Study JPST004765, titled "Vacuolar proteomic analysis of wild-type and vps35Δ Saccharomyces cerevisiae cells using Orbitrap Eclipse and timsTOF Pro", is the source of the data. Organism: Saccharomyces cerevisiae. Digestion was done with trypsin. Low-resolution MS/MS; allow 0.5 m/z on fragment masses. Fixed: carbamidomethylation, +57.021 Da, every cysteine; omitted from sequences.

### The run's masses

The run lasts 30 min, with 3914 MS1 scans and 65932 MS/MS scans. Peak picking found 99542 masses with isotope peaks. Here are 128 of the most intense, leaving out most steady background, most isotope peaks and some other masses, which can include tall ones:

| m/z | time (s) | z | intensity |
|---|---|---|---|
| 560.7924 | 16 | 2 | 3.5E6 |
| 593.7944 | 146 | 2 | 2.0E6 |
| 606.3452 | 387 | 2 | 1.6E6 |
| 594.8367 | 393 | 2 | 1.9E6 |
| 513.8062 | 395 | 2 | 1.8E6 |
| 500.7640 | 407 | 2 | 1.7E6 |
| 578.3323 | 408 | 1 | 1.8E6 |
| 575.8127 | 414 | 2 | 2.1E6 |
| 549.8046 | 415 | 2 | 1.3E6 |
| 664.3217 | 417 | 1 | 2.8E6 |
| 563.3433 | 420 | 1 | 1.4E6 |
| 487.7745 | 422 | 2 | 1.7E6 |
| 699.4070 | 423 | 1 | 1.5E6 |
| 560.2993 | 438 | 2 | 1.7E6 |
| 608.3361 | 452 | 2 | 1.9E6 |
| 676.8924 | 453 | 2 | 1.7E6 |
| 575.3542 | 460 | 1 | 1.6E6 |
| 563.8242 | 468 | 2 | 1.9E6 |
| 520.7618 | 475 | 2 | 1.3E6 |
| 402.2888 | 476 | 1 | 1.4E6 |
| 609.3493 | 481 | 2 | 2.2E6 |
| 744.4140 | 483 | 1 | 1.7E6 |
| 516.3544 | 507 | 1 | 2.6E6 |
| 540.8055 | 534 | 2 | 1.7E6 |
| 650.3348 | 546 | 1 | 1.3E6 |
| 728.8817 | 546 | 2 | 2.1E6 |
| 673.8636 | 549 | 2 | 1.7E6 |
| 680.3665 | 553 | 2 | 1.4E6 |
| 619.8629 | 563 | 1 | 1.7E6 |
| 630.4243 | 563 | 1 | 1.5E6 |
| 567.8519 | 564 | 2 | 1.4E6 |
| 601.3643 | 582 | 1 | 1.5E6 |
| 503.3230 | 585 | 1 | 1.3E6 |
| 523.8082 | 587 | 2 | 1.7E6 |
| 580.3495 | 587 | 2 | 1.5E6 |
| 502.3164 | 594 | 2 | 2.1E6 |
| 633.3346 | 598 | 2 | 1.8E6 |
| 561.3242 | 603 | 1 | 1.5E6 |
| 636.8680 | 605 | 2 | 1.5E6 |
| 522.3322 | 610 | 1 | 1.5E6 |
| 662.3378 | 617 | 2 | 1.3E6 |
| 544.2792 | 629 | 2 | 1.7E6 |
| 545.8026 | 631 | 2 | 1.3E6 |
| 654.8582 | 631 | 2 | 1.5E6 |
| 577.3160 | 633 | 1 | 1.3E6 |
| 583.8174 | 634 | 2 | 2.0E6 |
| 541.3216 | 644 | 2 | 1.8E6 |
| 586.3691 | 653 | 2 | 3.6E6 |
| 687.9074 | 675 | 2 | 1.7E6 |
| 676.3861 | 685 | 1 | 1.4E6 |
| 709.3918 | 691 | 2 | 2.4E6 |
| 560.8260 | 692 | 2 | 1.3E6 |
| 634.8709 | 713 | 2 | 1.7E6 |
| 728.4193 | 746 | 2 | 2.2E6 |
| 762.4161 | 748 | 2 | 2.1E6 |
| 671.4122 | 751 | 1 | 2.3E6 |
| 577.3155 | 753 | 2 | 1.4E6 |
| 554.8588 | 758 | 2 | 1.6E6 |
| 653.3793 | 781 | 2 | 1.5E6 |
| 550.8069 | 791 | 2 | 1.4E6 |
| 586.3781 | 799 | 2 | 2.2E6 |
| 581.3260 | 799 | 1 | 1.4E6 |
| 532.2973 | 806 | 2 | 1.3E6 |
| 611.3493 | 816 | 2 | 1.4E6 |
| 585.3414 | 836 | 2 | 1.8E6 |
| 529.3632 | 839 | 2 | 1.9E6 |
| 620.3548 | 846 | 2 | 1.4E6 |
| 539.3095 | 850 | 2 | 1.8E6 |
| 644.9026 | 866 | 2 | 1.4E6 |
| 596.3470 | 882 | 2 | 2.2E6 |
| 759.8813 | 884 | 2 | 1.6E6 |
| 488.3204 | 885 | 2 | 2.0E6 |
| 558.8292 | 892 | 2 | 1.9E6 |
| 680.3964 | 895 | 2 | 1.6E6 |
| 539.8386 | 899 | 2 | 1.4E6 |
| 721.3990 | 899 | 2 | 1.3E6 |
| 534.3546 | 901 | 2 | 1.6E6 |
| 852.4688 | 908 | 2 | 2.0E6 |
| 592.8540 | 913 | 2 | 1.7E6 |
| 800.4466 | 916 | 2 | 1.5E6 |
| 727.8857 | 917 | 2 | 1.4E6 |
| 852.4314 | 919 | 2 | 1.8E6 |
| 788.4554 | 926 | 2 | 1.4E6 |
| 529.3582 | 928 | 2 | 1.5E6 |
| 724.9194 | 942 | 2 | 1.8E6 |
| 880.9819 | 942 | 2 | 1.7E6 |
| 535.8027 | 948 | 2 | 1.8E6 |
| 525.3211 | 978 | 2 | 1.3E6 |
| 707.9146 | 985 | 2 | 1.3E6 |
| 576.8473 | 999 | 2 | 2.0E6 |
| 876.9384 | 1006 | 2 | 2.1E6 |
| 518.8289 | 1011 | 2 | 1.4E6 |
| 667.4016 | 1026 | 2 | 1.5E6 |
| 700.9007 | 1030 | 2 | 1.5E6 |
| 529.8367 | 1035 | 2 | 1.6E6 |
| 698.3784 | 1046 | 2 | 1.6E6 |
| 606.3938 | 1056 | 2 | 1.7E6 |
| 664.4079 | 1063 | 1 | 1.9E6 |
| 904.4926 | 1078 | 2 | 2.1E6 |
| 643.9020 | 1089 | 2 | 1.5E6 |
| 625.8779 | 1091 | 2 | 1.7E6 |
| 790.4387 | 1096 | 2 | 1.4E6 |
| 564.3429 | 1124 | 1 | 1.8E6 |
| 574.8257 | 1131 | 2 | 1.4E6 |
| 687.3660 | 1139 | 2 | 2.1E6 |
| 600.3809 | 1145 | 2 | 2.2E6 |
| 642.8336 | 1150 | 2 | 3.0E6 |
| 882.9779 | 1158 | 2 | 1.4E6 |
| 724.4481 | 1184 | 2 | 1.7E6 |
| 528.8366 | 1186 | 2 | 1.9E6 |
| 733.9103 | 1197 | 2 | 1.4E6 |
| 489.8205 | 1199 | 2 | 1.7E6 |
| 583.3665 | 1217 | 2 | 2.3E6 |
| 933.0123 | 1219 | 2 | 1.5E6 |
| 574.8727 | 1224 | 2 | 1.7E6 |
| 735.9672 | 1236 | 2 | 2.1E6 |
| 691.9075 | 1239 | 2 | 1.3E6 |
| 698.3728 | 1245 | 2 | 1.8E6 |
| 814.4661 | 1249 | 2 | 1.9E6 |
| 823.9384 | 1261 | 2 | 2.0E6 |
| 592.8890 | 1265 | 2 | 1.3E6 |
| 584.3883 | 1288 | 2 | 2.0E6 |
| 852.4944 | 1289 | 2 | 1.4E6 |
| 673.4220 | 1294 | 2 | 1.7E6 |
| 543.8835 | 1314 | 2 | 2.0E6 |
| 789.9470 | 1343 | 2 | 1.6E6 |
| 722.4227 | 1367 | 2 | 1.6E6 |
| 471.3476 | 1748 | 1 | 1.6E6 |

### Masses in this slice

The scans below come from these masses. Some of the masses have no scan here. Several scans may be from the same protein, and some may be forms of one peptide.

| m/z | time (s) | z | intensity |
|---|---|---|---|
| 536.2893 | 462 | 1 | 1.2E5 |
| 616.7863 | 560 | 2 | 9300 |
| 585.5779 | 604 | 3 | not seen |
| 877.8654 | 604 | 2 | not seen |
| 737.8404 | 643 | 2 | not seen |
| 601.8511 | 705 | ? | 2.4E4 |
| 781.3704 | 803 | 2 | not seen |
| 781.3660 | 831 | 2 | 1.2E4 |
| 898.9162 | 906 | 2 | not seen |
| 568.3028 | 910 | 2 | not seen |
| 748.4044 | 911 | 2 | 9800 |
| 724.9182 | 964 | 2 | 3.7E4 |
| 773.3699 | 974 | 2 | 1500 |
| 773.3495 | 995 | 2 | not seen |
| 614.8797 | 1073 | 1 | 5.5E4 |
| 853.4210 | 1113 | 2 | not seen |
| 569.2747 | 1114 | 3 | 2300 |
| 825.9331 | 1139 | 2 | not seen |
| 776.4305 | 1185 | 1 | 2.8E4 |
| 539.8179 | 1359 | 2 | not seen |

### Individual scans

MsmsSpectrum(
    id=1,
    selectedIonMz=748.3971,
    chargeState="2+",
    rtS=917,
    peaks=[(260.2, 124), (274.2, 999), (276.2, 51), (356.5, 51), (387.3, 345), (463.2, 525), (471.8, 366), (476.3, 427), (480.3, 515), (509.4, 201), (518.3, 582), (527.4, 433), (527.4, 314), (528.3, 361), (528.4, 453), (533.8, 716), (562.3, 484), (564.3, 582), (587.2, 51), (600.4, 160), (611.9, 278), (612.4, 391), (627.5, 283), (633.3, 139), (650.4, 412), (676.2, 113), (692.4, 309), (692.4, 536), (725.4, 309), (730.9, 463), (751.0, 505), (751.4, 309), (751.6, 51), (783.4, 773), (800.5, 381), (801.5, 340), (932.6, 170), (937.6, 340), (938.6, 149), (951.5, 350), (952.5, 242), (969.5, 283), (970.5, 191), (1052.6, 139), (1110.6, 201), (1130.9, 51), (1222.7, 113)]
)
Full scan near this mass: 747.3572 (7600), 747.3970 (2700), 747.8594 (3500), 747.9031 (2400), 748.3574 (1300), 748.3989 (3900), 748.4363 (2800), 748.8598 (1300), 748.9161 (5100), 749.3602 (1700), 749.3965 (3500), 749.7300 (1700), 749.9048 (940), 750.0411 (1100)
Match: LCLGDHSSVPVALK [99%]
Protein: Nucleoporin POM152 (POM152, P39685)
Fragment annotation:
- y2, 260.2
- b2, 274.2
- b3, 387.3
- y5-H2O, 509.4
- y5, 527.4
- b10^2, 533.8
- y12^2, 611.9
- b7, 783.4
- y8, 800.5
- y9, 937.6
- y9 13C, 938.6
- b9-H2O, 951.5
- b9-H2O 13C, 952.5
- b9, 969.5
- b9 13C, 970.5
- y10, 1052.6
- y12, 1222.7

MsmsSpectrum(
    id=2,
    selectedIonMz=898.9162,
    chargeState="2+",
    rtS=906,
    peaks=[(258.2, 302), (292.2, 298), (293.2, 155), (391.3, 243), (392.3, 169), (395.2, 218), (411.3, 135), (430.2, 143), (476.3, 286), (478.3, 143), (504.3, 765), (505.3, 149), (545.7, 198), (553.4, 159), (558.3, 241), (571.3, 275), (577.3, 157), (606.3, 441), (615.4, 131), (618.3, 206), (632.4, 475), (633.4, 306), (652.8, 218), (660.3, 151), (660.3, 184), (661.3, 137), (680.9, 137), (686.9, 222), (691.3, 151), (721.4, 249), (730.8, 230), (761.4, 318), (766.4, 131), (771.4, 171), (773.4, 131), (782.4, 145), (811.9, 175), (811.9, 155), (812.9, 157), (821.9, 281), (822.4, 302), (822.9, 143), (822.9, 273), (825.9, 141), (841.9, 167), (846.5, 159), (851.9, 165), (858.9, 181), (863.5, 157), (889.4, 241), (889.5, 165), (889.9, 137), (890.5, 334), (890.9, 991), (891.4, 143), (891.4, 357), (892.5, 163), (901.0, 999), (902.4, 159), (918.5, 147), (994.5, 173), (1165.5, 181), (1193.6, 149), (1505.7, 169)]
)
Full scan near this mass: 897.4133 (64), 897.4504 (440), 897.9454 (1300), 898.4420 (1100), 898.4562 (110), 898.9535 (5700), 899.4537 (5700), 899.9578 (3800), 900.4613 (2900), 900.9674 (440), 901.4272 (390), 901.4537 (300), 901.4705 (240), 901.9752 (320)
Match: PGHVLQEEWDQAMEK [99%]
Protein: Nucleoporin NUP57 (NUP57, P48837)
Fragment annotation:
- y2-H2O, 258.2
- b3, 292.2
- b4, 391.3
- a5, 476.3
- y4, 478.3
- b5, 504.3
- b5 13C, 505.3
- y5, 606.3
- b6-NH3, 615.4
- b6, 632.4
- b11^2, 660.3
- y6, 721.4
- b7, 761.4
- y13^2, 821.9
- b14^2, 825.9
- y7-H2O, 889.4
- precursor-H2O^2, 889.9
- y9, 1165.5
- y12, 1505.7

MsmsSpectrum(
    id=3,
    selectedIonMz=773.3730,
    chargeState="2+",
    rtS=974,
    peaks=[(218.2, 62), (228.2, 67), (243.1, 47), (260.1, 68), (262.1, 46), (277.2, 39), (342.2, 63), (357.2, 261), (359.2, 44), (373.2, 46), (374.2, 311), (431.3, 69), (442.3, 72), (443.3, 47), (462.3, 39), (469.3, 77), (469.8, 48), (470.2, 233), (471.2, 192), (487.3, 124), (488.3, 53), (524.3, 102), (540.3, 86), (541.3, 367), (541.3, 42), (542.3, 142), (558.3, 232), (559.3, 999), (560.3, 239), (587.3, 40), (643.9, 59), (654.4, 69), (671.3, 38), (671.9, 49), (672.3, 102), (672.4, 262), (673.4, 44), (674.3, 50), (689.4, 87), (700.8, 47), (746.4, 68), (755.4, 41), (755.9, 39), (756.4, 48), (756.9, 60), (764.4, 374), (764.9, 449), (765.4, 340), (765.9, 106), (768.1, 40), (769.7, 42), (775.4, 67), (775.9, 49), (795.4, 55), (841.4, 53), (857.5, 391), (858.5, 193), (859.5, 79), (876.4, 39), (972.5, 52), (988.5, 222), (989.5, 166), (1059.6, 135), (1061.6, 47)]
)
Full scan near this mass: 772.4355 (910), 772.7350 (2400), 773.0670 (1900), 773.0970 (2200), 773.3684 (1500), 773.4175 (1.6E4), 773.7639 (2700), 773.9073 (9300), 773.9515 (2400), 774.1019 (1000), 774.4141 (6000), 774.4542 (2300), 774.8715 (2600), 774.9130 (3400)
Match: QMNLAMGQLPEDAK [99%]
Protein: EH domain-containing and endocytosis protein 1 (EDE1, P34216)
Fragment annotation:
- y2, 218.2
- b2-NH3, 243.1
- b2, 260.1
- b3-NH3, 357.2
- b3, 374.2
- y4, 462.3
- b4-H2O, 469.3
- b4-NH3, 470.2
- b4, 487.3
- b4 13C, 488.3
- b5-H2O, 540.3
- b5-NH3, 541.3
- b5, 558.3
- y5, 559.3
- y5 13C, 560.3
- y12^2, 643.9
- y6-H2O, 654.4
- b6-H2O, 671.3
- y6, 672.4
- y6 13C, 673.4
- b6, 689.4
- b7, 746.4
- precursor-H2O^2, 764.4
- y8, 857.5
- y8 13C, 858.5
- y9, 988.5
- y9 13C, 989.5
- y10, 1059.6

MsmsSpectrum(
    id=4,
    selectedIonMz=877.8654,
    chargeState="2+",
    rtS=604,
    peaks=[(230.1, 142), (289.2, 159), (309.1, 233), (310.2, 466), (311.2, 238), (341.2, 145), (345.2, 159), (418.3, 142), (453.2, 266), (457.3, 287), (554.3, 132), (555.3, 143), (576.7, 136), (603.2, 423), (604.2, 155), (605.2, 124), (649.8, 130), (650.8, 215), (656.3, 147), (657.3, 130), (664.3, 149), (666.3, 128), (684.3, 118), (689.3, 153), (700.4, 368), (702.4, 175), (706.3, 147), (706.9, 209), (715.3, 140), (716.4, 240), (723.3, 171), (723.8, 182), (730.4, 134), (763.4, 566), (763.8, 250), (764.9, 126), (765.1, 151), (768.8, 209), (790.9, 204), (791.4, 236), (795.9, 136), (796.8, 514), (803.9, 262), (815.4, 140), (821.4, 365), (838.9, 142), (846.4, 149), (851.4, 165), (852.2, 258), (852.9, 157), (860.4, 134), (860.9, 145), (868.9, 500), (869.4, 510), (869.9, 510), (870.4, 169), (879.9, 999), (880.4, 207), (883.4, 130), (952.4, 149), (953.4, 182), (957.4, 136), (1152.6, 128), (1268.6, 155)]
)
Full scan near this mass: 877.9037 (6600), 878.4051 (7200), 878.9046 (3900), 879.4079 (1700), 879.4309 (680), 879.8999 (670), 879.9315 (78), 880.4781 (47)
Match: NDNSGDVTHDNEFYK [99%]
Protein: SVP1-like protein 2 (HSV2, P50079)
Fragment annotation:
- b2, 230.1
- y2, 310.2
- y3, 457.3
- b6, 603.2
- b6 13C, 604.2
- b7-H2O, 684.3
- y5, 700.4
- b7, 702.4
- y12^2, 706.3
- y13^2, 763.4
- y6, 815.4
- precursor-H2O^2, 868.9
- y7, 952.4
- y9, 1152.6

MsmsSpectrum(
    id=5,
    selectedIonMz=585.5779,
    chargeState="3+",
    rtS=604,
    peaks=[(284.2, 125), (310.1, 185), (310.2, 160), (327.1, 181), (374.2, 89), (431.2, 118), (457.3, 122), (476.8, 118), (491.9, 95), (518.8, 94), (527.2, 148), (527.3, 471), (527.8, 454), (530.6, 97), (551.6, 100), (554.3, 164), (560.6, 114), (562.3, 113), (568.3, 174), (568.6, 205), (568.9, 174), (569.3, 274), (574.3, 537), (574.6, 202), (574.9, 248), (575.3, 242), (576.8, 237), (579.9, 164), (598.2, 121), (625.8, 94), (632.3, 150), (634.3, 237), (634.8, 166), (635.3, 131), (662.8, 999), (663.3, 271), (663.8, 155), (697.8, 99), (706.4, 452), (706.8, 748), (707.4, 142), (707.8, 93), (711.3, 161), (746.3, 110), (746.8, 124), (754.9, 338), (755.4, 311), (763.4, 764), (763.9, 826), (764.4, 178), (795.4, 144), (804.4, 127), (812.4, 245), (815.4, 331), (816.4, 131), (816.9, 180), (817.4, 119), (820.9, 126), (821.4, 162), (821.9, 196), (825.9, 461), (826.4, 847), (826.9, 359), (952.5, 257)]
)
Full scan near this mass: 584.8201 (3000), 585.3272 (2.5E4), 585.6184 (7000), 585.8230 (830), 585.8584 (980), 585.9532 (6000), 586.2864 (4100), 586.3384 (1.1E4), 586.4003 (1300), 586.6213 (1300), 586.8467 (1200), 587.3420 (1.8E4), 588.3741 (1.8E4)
The same neutral mass as scan 4, in a different charge state and at about the same time. The peaks in common include that scan's y2, y3, y6, y7, y12^2 and y13^2.
Match: NDNSGDVTHDNEFYK [99%]
Protein: SVP1-like protein 2 (HSV2, P50079)
Fragment annotation:
- y2, 310.1
- b3-NH3, 327.1
- b4, 431.2
- y3, 457.3
- y7^2, 476.8
- y8^2, 527.3
- y4-NH3, 569.3
- y10^2, 634.3
- y11^2, 662.8
- y12^2, 706.4
- y13^2, 763.4
- y6, 815.4
- y6 13C, 816.4
- y14^2, 820.9
- y7, 952.5

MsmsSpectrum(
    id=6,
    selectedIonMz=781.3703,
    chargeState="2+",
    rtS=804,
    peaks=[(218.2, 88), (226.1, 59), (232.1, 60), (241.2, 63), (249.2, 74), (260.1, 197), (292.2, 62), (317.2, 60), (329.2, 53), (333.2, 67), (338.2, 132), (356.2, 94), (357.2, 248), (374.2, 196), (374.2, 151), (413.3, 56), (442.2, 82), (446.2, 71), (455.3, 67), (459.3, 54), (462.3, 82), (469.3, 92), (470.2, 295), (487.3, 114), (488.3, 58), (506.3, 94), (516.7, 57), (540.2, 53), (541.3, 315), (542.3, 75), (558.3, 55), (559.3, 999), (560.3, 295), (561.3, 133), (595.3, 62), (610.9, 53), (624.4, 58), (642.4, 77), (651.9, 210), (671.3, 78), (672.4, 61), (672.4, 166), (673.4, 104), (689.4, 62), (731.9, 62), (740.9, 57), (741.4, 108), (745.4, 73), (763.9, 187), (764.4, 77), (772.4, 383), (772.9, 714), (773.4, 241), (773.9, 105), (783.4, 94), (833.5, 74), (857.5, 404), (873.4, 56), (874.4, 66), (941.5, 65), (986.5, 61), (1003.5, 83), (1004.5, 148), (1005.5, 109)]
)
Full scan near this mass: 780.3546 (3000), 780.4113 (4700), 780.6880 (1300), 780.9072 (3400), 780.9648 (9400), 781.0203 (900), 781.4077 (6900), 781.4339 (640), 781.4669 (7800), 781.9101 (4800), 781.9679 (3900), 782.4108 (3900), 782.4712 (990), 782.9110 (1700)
Against scan 3, this peptide measures about 15.99 Da heavier. Shared peaks include that scan's b3, b4, b5, y2, y4, y5, y6 and y8. Shifted by that mass, divided by the ion's charge: scan 3's y9 to 1004.5, y12^2 to 651.9.
Match: QMNLAM[Oxidation]GQLPEDAK [99%]
Protein: EH domain-containing and endocytosis protein 1 (EDE1, P34216)
Fragment annotation:
- y2, 218.2
- a2, 232.1
- b2, 260.1
- y3, 333.2
- b3-H2O, 356.2
- b3-NH3, 357.2
- b3, 374.2
- a4, 459.3
- y4, 462.3
- b4-H2O, 469.3
- b4-NH3, 470.2
- b4, 487.3
- b5-H2O, 540.2
- b5-NH3, 541.3
- b5, 558.3
- y5, 559.3
- y5 13C, 560.3
- y12^2, 651.9
- y6, 672.4
- b7-NH3, 745.4
- precursor-H2O^2, 772.4
- y7-NH3, 783.4
- y8, 857.5
- b8-NH3, 873.4
- b9, 1003.5
- y9, 1004.5
- y9 13C, 1005.5

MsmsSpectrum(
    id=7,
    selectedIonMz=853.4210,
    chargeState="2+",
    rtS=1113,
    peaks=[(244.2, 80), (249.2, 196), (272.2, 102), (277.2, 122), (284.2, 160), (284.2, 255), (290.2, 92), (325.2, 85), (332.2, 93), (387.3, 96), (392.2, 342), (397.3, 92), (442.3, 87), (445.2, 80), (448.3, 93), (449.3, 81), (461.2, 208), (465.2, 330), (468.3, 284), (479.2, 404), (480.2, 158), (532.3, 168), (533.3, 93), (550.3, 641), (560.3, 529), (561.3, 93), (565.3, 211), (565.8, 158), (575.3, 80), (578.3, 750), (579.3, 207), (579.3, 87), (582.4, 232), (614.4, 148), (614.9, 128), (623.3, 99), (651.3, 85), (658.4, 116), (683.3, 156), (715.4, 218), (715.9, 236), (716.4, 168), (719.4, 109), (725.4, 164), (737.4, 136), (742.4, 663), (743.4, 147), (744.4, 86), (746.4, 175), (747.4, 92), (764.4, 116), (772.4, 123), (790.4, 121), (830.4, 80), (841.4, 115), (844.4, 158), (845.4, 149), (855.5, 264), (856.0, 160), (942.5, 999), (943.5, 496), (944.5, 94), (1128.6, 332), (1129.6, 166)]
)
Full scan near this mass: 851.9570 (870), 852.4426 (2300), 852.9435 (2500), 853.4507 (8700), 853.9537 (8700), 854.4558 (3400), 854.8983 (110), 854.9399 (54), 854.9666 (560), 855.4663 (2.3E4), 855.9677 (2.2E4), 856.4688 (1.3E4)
Match: YLDSVWSICNAHLK [99%]
Protein: SVP1-like protein 2 (HSV2, P50079)
Fragment annotation:
- a2, 249.2
- b2, 277.2
- b3, 392.2
- y3, 397.3
- b4-H2O, 461.2
- y4, 468.3
- b4, 479.2
- b4 13C, 480.2
- a5, 550.3
- b5-H2O, 560.3
- b5-H2O 13C, 561.3
- b5, 578.3
- b5 13C, 579.3
- y5, 582.4
- y10^2, 614.4
- y6-NH3, 725.4
- y6, 742.4
- y6 13C, 743.4
- b6-H2O, 746.4
- b6-H2O 13C, 747.4
- b6, 764.4
- precursor-H2O^2, 844.4
- y7, 855.5
- y8, 942.5
- y8 13C, 943.5
- y9, 1128.6
- y9 13C, 1129.6

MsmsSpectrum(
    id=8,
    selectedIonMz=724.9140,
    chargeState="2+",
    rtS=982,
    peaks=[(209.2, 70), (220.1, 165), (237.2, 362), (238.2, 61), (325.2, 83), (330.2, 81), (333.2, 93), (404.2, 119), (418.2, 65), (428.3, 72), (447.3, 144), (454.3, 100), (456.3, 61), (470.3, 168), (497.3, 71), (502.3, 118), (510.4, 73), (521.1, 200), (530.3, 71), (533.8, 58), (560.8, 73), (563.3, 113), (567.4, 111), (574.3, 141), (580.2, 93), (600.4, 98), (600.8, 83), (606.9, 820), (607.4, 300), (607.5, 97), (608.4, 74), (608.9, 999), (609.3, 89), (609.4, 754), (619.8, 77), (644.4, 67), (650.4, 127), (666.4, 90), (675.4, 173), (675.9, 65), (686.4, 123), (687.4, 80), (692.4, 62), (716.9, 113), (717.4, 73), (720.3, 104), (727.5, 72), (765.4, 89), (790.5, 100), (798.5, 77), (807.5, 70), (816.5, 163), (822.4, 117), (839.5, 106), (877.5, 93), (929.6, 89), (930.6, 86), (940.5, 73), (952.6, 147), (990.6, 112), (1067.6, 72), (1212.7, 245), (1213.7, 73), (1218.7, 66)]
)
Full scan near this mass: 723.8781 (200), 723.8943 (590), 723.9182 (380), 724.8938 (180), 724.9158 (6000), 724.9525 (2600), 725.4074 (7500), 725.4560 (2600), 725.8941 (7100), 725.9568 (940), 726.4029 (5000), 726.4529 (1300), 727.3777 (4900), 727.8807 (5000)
Match: VHPYITVELLHK [90%]
Protein: Protein SOP4 (SOP4, P39543)
Fragment annotation:
- a2, 209.2
- b2, 237.2
- b8^2, 470.3
- b4, 497.3
- y4, 510.4
- y10^2, 606.9
- y11^2, 675.4
- y7-NH3, 822.4
- y7, 839.5
- y8, 952.6
- y10, 1212.7
- y10 13C, 1213.7

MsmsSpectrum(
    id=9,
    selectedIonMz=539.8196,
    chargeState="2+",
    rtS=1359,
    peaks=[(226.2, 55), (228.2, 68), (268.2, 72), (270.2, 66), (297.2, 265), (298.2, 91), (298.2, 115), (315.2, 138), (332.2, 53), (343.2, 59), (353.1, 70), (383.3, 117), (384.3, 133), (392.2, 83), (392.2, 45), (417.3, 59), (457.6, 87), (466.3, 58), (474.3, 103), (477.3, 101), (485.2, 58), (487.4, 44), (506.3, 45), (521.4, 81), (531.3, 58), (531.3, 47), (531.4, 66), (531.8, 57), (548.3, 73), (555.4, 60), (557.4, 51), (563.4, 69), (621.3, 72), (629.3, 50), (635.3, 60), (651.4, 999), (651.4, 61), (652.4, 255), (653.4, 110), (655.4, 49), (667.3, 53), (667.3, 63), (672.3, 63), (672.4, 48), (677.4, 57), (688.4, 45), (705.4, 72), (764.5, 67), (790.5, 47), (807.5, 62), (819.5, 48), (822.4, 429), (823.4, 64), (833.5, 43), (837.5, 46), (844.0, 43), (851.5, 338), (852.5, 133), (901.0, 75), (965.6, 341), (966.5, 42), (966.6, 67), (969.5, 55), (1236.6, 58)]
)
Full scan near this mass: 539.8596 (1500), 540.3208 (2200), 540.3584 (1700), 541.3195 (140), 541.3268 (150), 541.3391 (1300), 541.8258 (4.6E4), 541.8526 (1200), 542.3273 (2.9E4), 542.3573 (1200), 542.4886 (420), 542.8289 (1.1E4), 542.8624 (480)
Match: LNSLPFFIK [99%]
Protein: Something about silencing protein 5 (SAS5, Q99314)
Fragment annotation:
- b2, 228.2
- b3-H2O, 297.2
- b3, 315.2
- y8-H2O^2, 474.3
- y5, 651.4
- b6-NH3, 655.4
- b6, 672.3
- y6, 764.5
- b7, 819.5
- y7-H2O, 833.5
- y7, 851.5
- y7 13C, 852.5
- y8, 965.6
- y8 13C, 966.5

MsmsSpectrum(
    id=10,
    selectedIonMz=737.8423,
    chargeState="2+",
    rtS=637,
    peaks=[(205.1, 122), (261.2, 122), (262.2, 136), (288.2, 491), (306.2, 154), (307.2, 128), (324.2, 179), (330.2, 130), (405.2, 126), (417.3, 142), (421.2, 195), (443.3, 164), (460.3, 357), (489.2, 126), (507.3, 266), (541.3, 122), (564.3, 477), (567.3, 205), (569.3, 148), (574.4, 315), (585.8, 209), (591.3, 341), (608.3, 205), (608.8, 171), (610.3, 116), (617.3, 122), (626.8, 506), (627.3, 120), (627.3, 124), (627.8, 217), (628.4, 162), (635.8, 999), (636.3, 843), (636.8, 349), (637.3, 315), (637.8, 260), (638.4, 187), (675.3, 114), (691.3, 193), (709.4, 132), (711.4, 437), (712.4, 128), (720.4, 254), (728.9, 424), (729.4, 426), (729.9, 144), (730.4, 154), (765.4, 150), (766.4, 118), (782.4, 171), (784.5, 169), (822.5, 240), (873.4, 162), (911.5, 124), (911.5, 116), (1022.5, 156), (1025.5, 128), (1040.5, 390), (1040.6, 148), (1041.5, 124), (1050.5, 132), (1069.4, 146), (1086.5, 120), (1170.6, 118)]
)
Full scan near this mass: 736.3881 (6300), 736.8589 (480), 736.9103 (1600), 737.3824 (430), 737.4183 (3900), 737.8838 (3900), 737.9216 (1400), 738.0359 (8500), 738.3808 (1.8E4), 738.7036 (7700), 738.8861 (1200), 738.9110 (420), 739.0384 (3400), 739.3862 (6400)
Match: GFTEEEAHNALEK [99%]
Protein: EH domain-containing and endocytosis protein 1 (EDE1, P34216)
Fragment annotation:
- b2, 205.1
- b3-H2O, 288.2
- b3, 306.2
- b4-H2O, 417.3
- y4-NH3, 443.3
- y4, 460.3
- b5, 564.3
- y5, 574.4
- y11^2, 635.8
- b6-H2O, 675.3
- y12^2, 709.4
- y6, 711.4
- y6 13C, 712.4
- precursor-H2O^2, 728.9
- y7-NH3, 765.4
- y7, 782.4
- a8, 873.4
- y8, 911.5
- y9-H2O, 1022.5
- y9, 1040.5
- b10-NH3, 1069.4
- b10, 1086.5

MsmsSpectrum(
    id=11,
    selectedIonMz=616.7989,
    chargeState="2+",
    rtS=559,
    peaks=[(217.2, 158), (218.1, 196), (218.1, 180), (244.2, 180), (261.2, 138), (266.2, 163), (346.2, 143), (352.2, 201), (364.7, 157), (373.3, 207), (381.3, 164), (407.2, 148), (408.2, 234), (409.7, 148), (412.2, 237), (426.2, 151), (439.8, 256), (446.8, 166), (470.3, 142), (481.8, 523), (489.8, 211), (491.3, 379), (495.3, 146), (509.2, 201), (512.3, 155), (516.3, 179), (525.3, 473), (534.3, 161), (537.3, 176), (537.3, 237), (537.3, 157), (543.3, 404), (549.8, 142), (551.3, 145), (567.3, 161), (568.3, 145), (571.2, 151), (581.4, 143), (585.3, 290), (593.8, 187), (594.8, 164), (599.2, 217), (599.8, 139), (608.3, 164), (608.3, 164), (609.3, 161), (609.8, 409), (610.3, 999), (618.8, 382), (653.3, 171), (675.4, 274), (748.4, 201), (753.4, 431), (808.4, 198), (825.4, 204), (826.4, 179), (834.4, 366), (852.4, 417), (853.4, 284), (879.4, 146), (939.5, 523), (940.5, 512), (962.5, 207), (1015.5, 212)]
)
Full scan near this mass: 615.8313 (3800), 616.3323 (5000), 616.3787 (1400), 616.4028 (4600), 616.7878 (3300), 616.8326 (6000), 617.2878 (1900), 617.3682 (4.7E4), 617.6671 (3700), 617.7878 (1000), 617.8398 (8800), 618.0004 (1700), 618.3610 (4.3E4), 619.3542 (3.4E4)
Match: GNVHEDTVSKF [99%]
Protein: EH domain-containing and endocytosis protein 1 (EDE1, P34216)
Fragment annotation:
- y3, 381.3
- b4, 408.2
- y8^2, 481.8
- b5, 537.3
- y5, 581.4
- b7, 753.4
- y7-NH3, 808.4
- y7, 825.4
- b8-H2O, 834.4
- b8, 852.4
- b8 13C, 853.4
- b9, 939.5
- y8, 962.5

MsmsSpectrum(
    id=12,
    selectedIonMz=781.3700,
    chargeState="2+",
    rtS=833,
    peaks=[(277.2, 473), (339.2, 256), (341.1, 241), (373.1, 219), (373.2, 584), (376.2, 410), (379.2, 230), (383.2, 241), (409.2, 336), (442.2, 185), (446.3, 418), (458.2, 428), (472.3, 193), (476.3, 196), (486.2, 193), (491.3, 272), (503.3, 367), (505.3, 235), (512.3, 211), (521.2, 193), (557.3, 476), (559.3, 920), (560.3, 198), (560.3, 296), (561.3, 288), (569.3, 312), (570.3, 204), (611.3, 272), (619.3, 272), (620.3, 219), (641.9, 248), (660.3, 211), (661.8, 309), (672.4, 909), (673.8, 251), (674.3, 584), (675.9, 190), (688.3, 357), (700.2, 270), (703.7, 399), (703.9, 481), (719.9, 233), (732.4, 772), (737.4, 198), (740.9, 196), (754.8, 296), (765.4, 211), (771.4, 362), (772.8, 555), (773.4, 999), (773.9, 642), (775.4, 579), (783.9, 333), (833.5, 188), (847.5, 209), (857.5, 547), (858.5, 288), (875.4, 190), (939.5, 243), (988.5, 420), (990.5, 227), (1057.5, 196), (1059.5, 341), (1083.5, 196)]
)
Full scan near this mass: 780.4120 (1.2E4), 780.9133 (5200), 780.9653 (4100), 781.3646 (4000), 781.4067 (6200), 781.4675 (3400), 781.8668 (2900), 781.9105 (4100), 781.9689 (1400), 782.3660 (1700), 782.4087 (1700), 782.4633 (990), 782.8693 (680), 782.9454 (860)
The same precursor as scan 6 and at about the same time. A modification may sit on another residue here, which would move the fragments between the two sites. The peaks in common include scan 6's y5, y6 and y8.
Match: QM[Oxidation]NLAMGQLPEDAK [90%]
Protein: EH domain-containing and endocytosis protein 1 (EDE1, P34216)
Fragment annotation:
- b3-NH3, 373.2
- b4-NH3, 486.2
- b4, 503.3
- b5-NH3, 557.3
- y5, 559.3
- y5 13C, 560.3
- y6, 672.4
- b6-NH3, 688.3
- y8, 857.5
- y8 13C, 858.5
- y9, 988.5
- y10, 1059.5
- b10-NH3, 1083.5

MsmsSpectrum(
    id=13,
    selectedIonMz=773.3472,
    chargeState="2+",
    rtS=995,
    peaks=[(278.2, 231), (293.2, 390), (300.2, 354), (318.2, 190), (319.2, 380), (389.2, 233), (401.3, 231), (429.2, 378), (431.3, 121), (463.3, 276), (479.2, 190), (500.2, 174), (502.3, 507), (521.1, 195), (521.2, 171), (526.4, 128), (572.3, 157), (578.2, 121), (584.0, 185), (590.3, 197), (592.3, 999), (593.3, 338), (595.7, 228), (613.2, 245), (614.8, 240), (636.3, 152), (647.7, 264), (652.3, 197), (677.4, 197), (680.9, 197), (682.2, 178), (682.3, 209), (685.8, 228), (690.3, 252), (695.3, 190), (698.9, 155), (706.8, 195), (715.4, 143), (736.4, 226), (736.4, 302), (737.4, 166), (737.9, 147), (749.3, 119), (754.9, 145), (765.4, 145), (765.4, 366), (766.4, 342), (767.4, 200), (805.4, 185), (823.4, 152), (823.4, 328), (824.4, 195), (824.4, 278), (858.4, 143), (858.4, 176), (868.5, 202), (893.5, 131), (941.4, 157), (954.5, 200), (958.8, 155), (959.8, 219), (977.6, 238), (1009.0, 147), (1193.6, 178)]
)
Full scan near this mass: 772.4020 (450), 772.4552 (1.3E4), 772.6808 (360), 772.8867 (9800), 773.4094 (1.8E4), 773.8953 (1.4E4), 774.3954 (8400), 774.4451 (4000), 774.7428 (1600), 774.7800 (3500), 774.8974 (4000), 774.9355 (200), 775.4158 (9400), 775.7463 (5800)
Match: ADIYEMSFSPNGSK [99%]
Protein: SVP1-like protein 2 (HSV2, P50079)
Fragment annotation:
- b3, 300.2
- b4, 463.3
- y5, 502.3
- y6-NH3, 572.3
- b5, 592.3
- b5 13C, 593.3
- a6, 695.3
- y7, 736.4
- y7 13C, 737.4
- y13^2, 737.9
- y8-H2O, 805.4
- y8, 823.4
- y8 13C, 824.4
- y9, 954.5

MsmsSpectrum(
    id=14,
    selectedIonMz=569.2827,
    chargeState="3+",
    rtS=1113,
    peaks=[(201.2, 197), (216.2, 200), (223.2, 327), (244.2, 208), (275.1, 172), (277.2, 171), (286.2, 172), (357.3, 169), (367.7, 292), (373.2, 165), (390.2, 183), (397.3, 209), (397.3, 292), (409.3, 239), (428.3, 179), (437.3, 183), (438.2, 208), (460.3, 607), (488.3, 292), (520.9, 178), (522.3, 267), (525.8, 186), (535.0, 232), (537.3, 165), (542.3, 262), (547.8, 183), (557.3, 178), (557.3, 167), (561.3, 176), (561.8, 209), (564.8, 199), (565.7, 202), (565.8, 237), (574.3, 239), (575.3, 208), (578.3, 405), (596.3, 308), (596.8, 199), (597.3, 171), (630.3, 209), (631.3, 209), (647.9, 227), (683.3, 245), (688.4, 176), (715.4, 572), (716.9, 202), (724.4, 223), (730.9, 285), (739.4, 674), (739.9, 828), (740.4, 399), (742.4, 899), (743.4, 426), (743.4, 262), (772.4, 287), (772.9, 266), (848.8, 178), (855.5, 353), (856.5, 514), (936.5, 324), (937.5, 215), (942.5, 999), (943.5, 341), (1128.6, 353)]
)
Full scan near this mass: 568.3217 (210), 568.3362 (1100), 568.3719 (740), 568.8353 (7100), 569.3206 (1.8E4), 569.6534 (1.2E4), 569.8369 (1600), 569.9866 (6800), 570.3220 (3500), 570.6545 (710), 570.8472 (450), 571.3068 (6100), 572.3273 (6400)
The same neutral mass as scan 7, at another charge and at about the same time. The peaks in common include scan 7's b2, b5, y3, y6, y7, y8 and y9.
Match: YLDSVWSICNAHLK [90%]
Protein: SVP1-like protein 2 (HSV2, P50079)
Fragment annotation:
- b2, 277.2
- y7^3, 286.2
- y3, 397.3
- y7^2, 428.3
- y9^2, 564.8
- b5, 578.3
- y12^2, 715.4
- y6, 742.4
- y6 13C, 743.4
- y7, 855.5
- y8, 942.5
- y8 13C, 943.5
- y9, 1128.6

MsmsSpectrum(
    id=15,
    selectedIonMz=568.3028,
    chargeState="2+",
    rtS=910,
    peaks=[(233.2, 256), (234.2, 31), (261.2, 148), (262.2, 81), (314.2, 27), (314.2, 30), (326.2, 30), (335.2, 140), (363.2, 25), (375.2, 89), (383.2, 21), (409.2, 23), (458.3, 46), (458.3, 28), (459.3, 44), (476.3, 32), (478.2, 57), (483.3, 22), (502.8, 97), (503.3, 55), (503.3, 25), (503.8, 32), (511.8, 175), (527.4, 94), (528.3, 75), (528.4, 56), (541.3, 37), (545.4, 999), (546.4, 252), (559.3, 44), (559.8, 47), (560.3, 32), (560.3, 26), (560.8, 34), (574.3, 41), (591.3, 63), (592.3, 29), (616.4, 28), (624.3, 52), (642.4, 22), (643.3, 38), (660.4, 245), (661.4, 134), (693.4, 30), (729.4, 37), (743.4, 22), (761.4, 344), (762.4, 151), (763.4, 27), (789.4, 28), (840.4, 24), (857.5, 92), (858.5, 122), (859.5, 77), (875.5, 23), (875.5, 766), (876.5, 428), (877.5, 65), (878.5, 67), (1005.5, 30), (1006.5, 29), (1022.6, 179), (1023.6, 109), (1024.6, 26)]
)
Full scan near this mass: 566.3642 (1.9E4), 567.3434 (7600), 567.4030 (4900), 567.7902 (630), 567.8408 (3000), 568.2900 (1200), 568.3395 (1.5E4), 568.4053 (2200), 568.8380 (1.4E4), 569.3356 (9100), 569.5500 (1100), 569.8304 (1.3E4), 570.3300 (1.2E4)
Match: IFNTDPLTSK [99%]
Protein: SVP1-like protein 2 (HSV2, P50079)
Fragment annotation:
- a2, 233.2
- y2, 234.2
- b2, 261.2
- y3, 335.2
- b3, 375.2
- b4-H2O, 458.3
- b4, 476.3
- y9-H2O^2, 502.8
- y9^2, 511.8
- y5-H2O, 527.4
- y5, 545.4
- y5 13C, 546.4
- b5-NH3, 574.3
- b5, 591.3
- b5 13C, 592.3
- y6-H2O, 642.4
- y6-NH3, 643.3
- y6, 660.4
- y6 13C, 661.4
- y7-H2O, 743.4
- y7, 761.4
- y7 13C, 762.4
- y8-H2O, 857.5
- y8-NH3, 858.5
- y8-NH3 13C, 859.5
- y8, 875.5
- y8 13C, 876.5
- y9-NH3, 1005.5
- y9, 1022.6
- y9 13C, 1023.6

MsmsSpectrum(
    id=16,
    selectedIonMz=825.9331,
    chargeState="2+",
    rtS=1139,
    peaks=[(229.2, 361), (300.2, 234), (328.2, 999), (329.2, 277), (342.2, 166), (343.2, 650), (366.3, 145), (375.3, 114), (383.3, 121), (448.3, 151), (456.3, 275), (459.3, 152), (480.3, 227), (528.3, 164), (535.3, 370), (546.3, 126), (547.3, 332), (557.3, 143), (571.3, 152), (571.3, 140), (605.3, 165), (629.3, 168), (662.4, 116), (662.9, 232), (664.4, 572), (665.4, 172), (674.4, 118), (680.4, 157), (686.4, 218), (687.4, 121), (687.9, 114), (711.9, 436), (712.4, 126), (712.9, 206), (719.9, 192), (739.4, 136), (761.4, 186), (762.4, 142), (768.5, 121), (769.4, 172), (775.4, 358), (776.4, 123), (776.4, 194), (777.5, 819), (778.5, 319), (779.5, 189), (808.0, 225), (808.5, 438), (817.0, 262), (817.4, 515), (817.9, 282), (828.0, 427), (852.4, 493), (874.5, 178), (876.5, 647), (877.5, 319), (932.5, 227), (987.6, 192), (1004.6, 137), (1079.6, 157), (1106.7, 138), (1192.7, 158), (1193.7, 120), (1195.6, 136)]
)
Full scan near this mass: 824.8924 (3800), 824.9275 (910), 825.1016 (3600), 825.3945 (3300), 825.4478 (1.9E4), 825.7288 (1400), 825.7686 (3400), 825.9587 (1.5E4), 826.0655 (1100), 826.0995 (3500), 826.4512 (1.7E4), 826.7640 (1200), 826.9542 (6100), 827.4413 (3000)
Match: IDVMSTQVIESSITK [99%]
Protein: Flavin carrier protein 2 (FLC2, P39719)
Fragment annotation:
- b2, 229.2
- a3, 300.2
- b3, 328.2
- y4, 448.3
- b4, 459.3
- b5-H2O, 528.3
- y5, 535.3
- b5, 546.3
- b6-H2O, 629.3
- y12^2, 662.4
- y6, 664.4
- y6 13C, 665.4
- y13^2, 711.9
- y14^2, 769.4
- b7, 775.4
- b7 13C, 776.4
- y7, 777.5
- y7 13C, 778.5
- precursor-H2O^2, 817.0
- b8, 874.5
- y8, 876.5
- y8 13C, 877.5
- b9, 987.6
- y9, 1004.6
- y11, 1192.7
- y11 13C, 1193.7

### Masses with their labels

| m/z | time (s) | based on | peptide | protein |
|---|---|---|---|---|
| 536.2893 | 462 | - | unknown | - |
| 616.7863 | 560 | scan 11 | GNVHEDTVSKF | EDE1 |
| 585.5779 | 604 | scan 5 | NDNSGDVTHDNEFYK | HSV2 |
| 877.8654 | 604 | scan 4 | NDNSGDVTHDNEFYK | HSV2 |
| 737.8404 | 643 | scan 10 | GFTEEEAHNALEK | EDE1 |
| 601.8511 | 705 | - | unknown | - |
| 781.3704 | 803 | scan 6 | QMNLAM[Oxidation]GQLPEDAK | EDE1 |
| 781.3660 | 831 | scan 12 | QM[Oxidation]NLAMGQLPEDAK | EDE1 |
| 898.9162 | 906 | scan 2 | PGHVLQEEWDQAMEK | NUP57 |
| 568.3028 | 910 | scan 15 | IFNTDPLTSK | HSV2 |
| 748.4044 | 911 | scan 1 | LCLGDHSSVPVALK | POM152 |
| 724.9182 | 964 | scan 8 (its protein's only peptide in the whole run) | VHPYITVELLHK | SOP4 (rests on one peptide) |
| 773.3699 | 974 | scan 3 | QMNLAMGQLPEDAK | EDE1 |
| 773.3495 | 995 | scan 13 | ADIYEMSFSPNGSK | HSV2 |
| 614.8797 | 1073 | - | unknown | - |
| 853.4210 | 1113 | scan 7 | YLDSVWSICNAHLK | HSV2 |
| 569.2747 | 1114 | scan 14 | YLDSVWSICNAHLK | HSV2 |
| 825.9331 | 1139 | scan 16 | IDVMSTQVIESSITK | FLC2 |
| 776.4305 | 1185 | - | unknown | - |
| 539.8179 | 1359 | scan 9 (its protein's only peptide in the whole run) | LNSLPFFIK | SAS5 (rests on one peptide) |

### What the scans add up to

- Scans 3, 6, 10, 11 and 12: 3 peptides of EH domain-containing and endocytosis protein 1 (EDE1, P34216). These scans cover residues 879-892, 913-923 and 1353-1365 of its 1381 residues.
- Scans 4, 5, 7, 13, 14 and 15: 4 peptides of SVP1-like protein 2 (HSV2, P50079). These scans cover residues 41-50, 270-283, 334-347 and 356-370 of its 448 residues.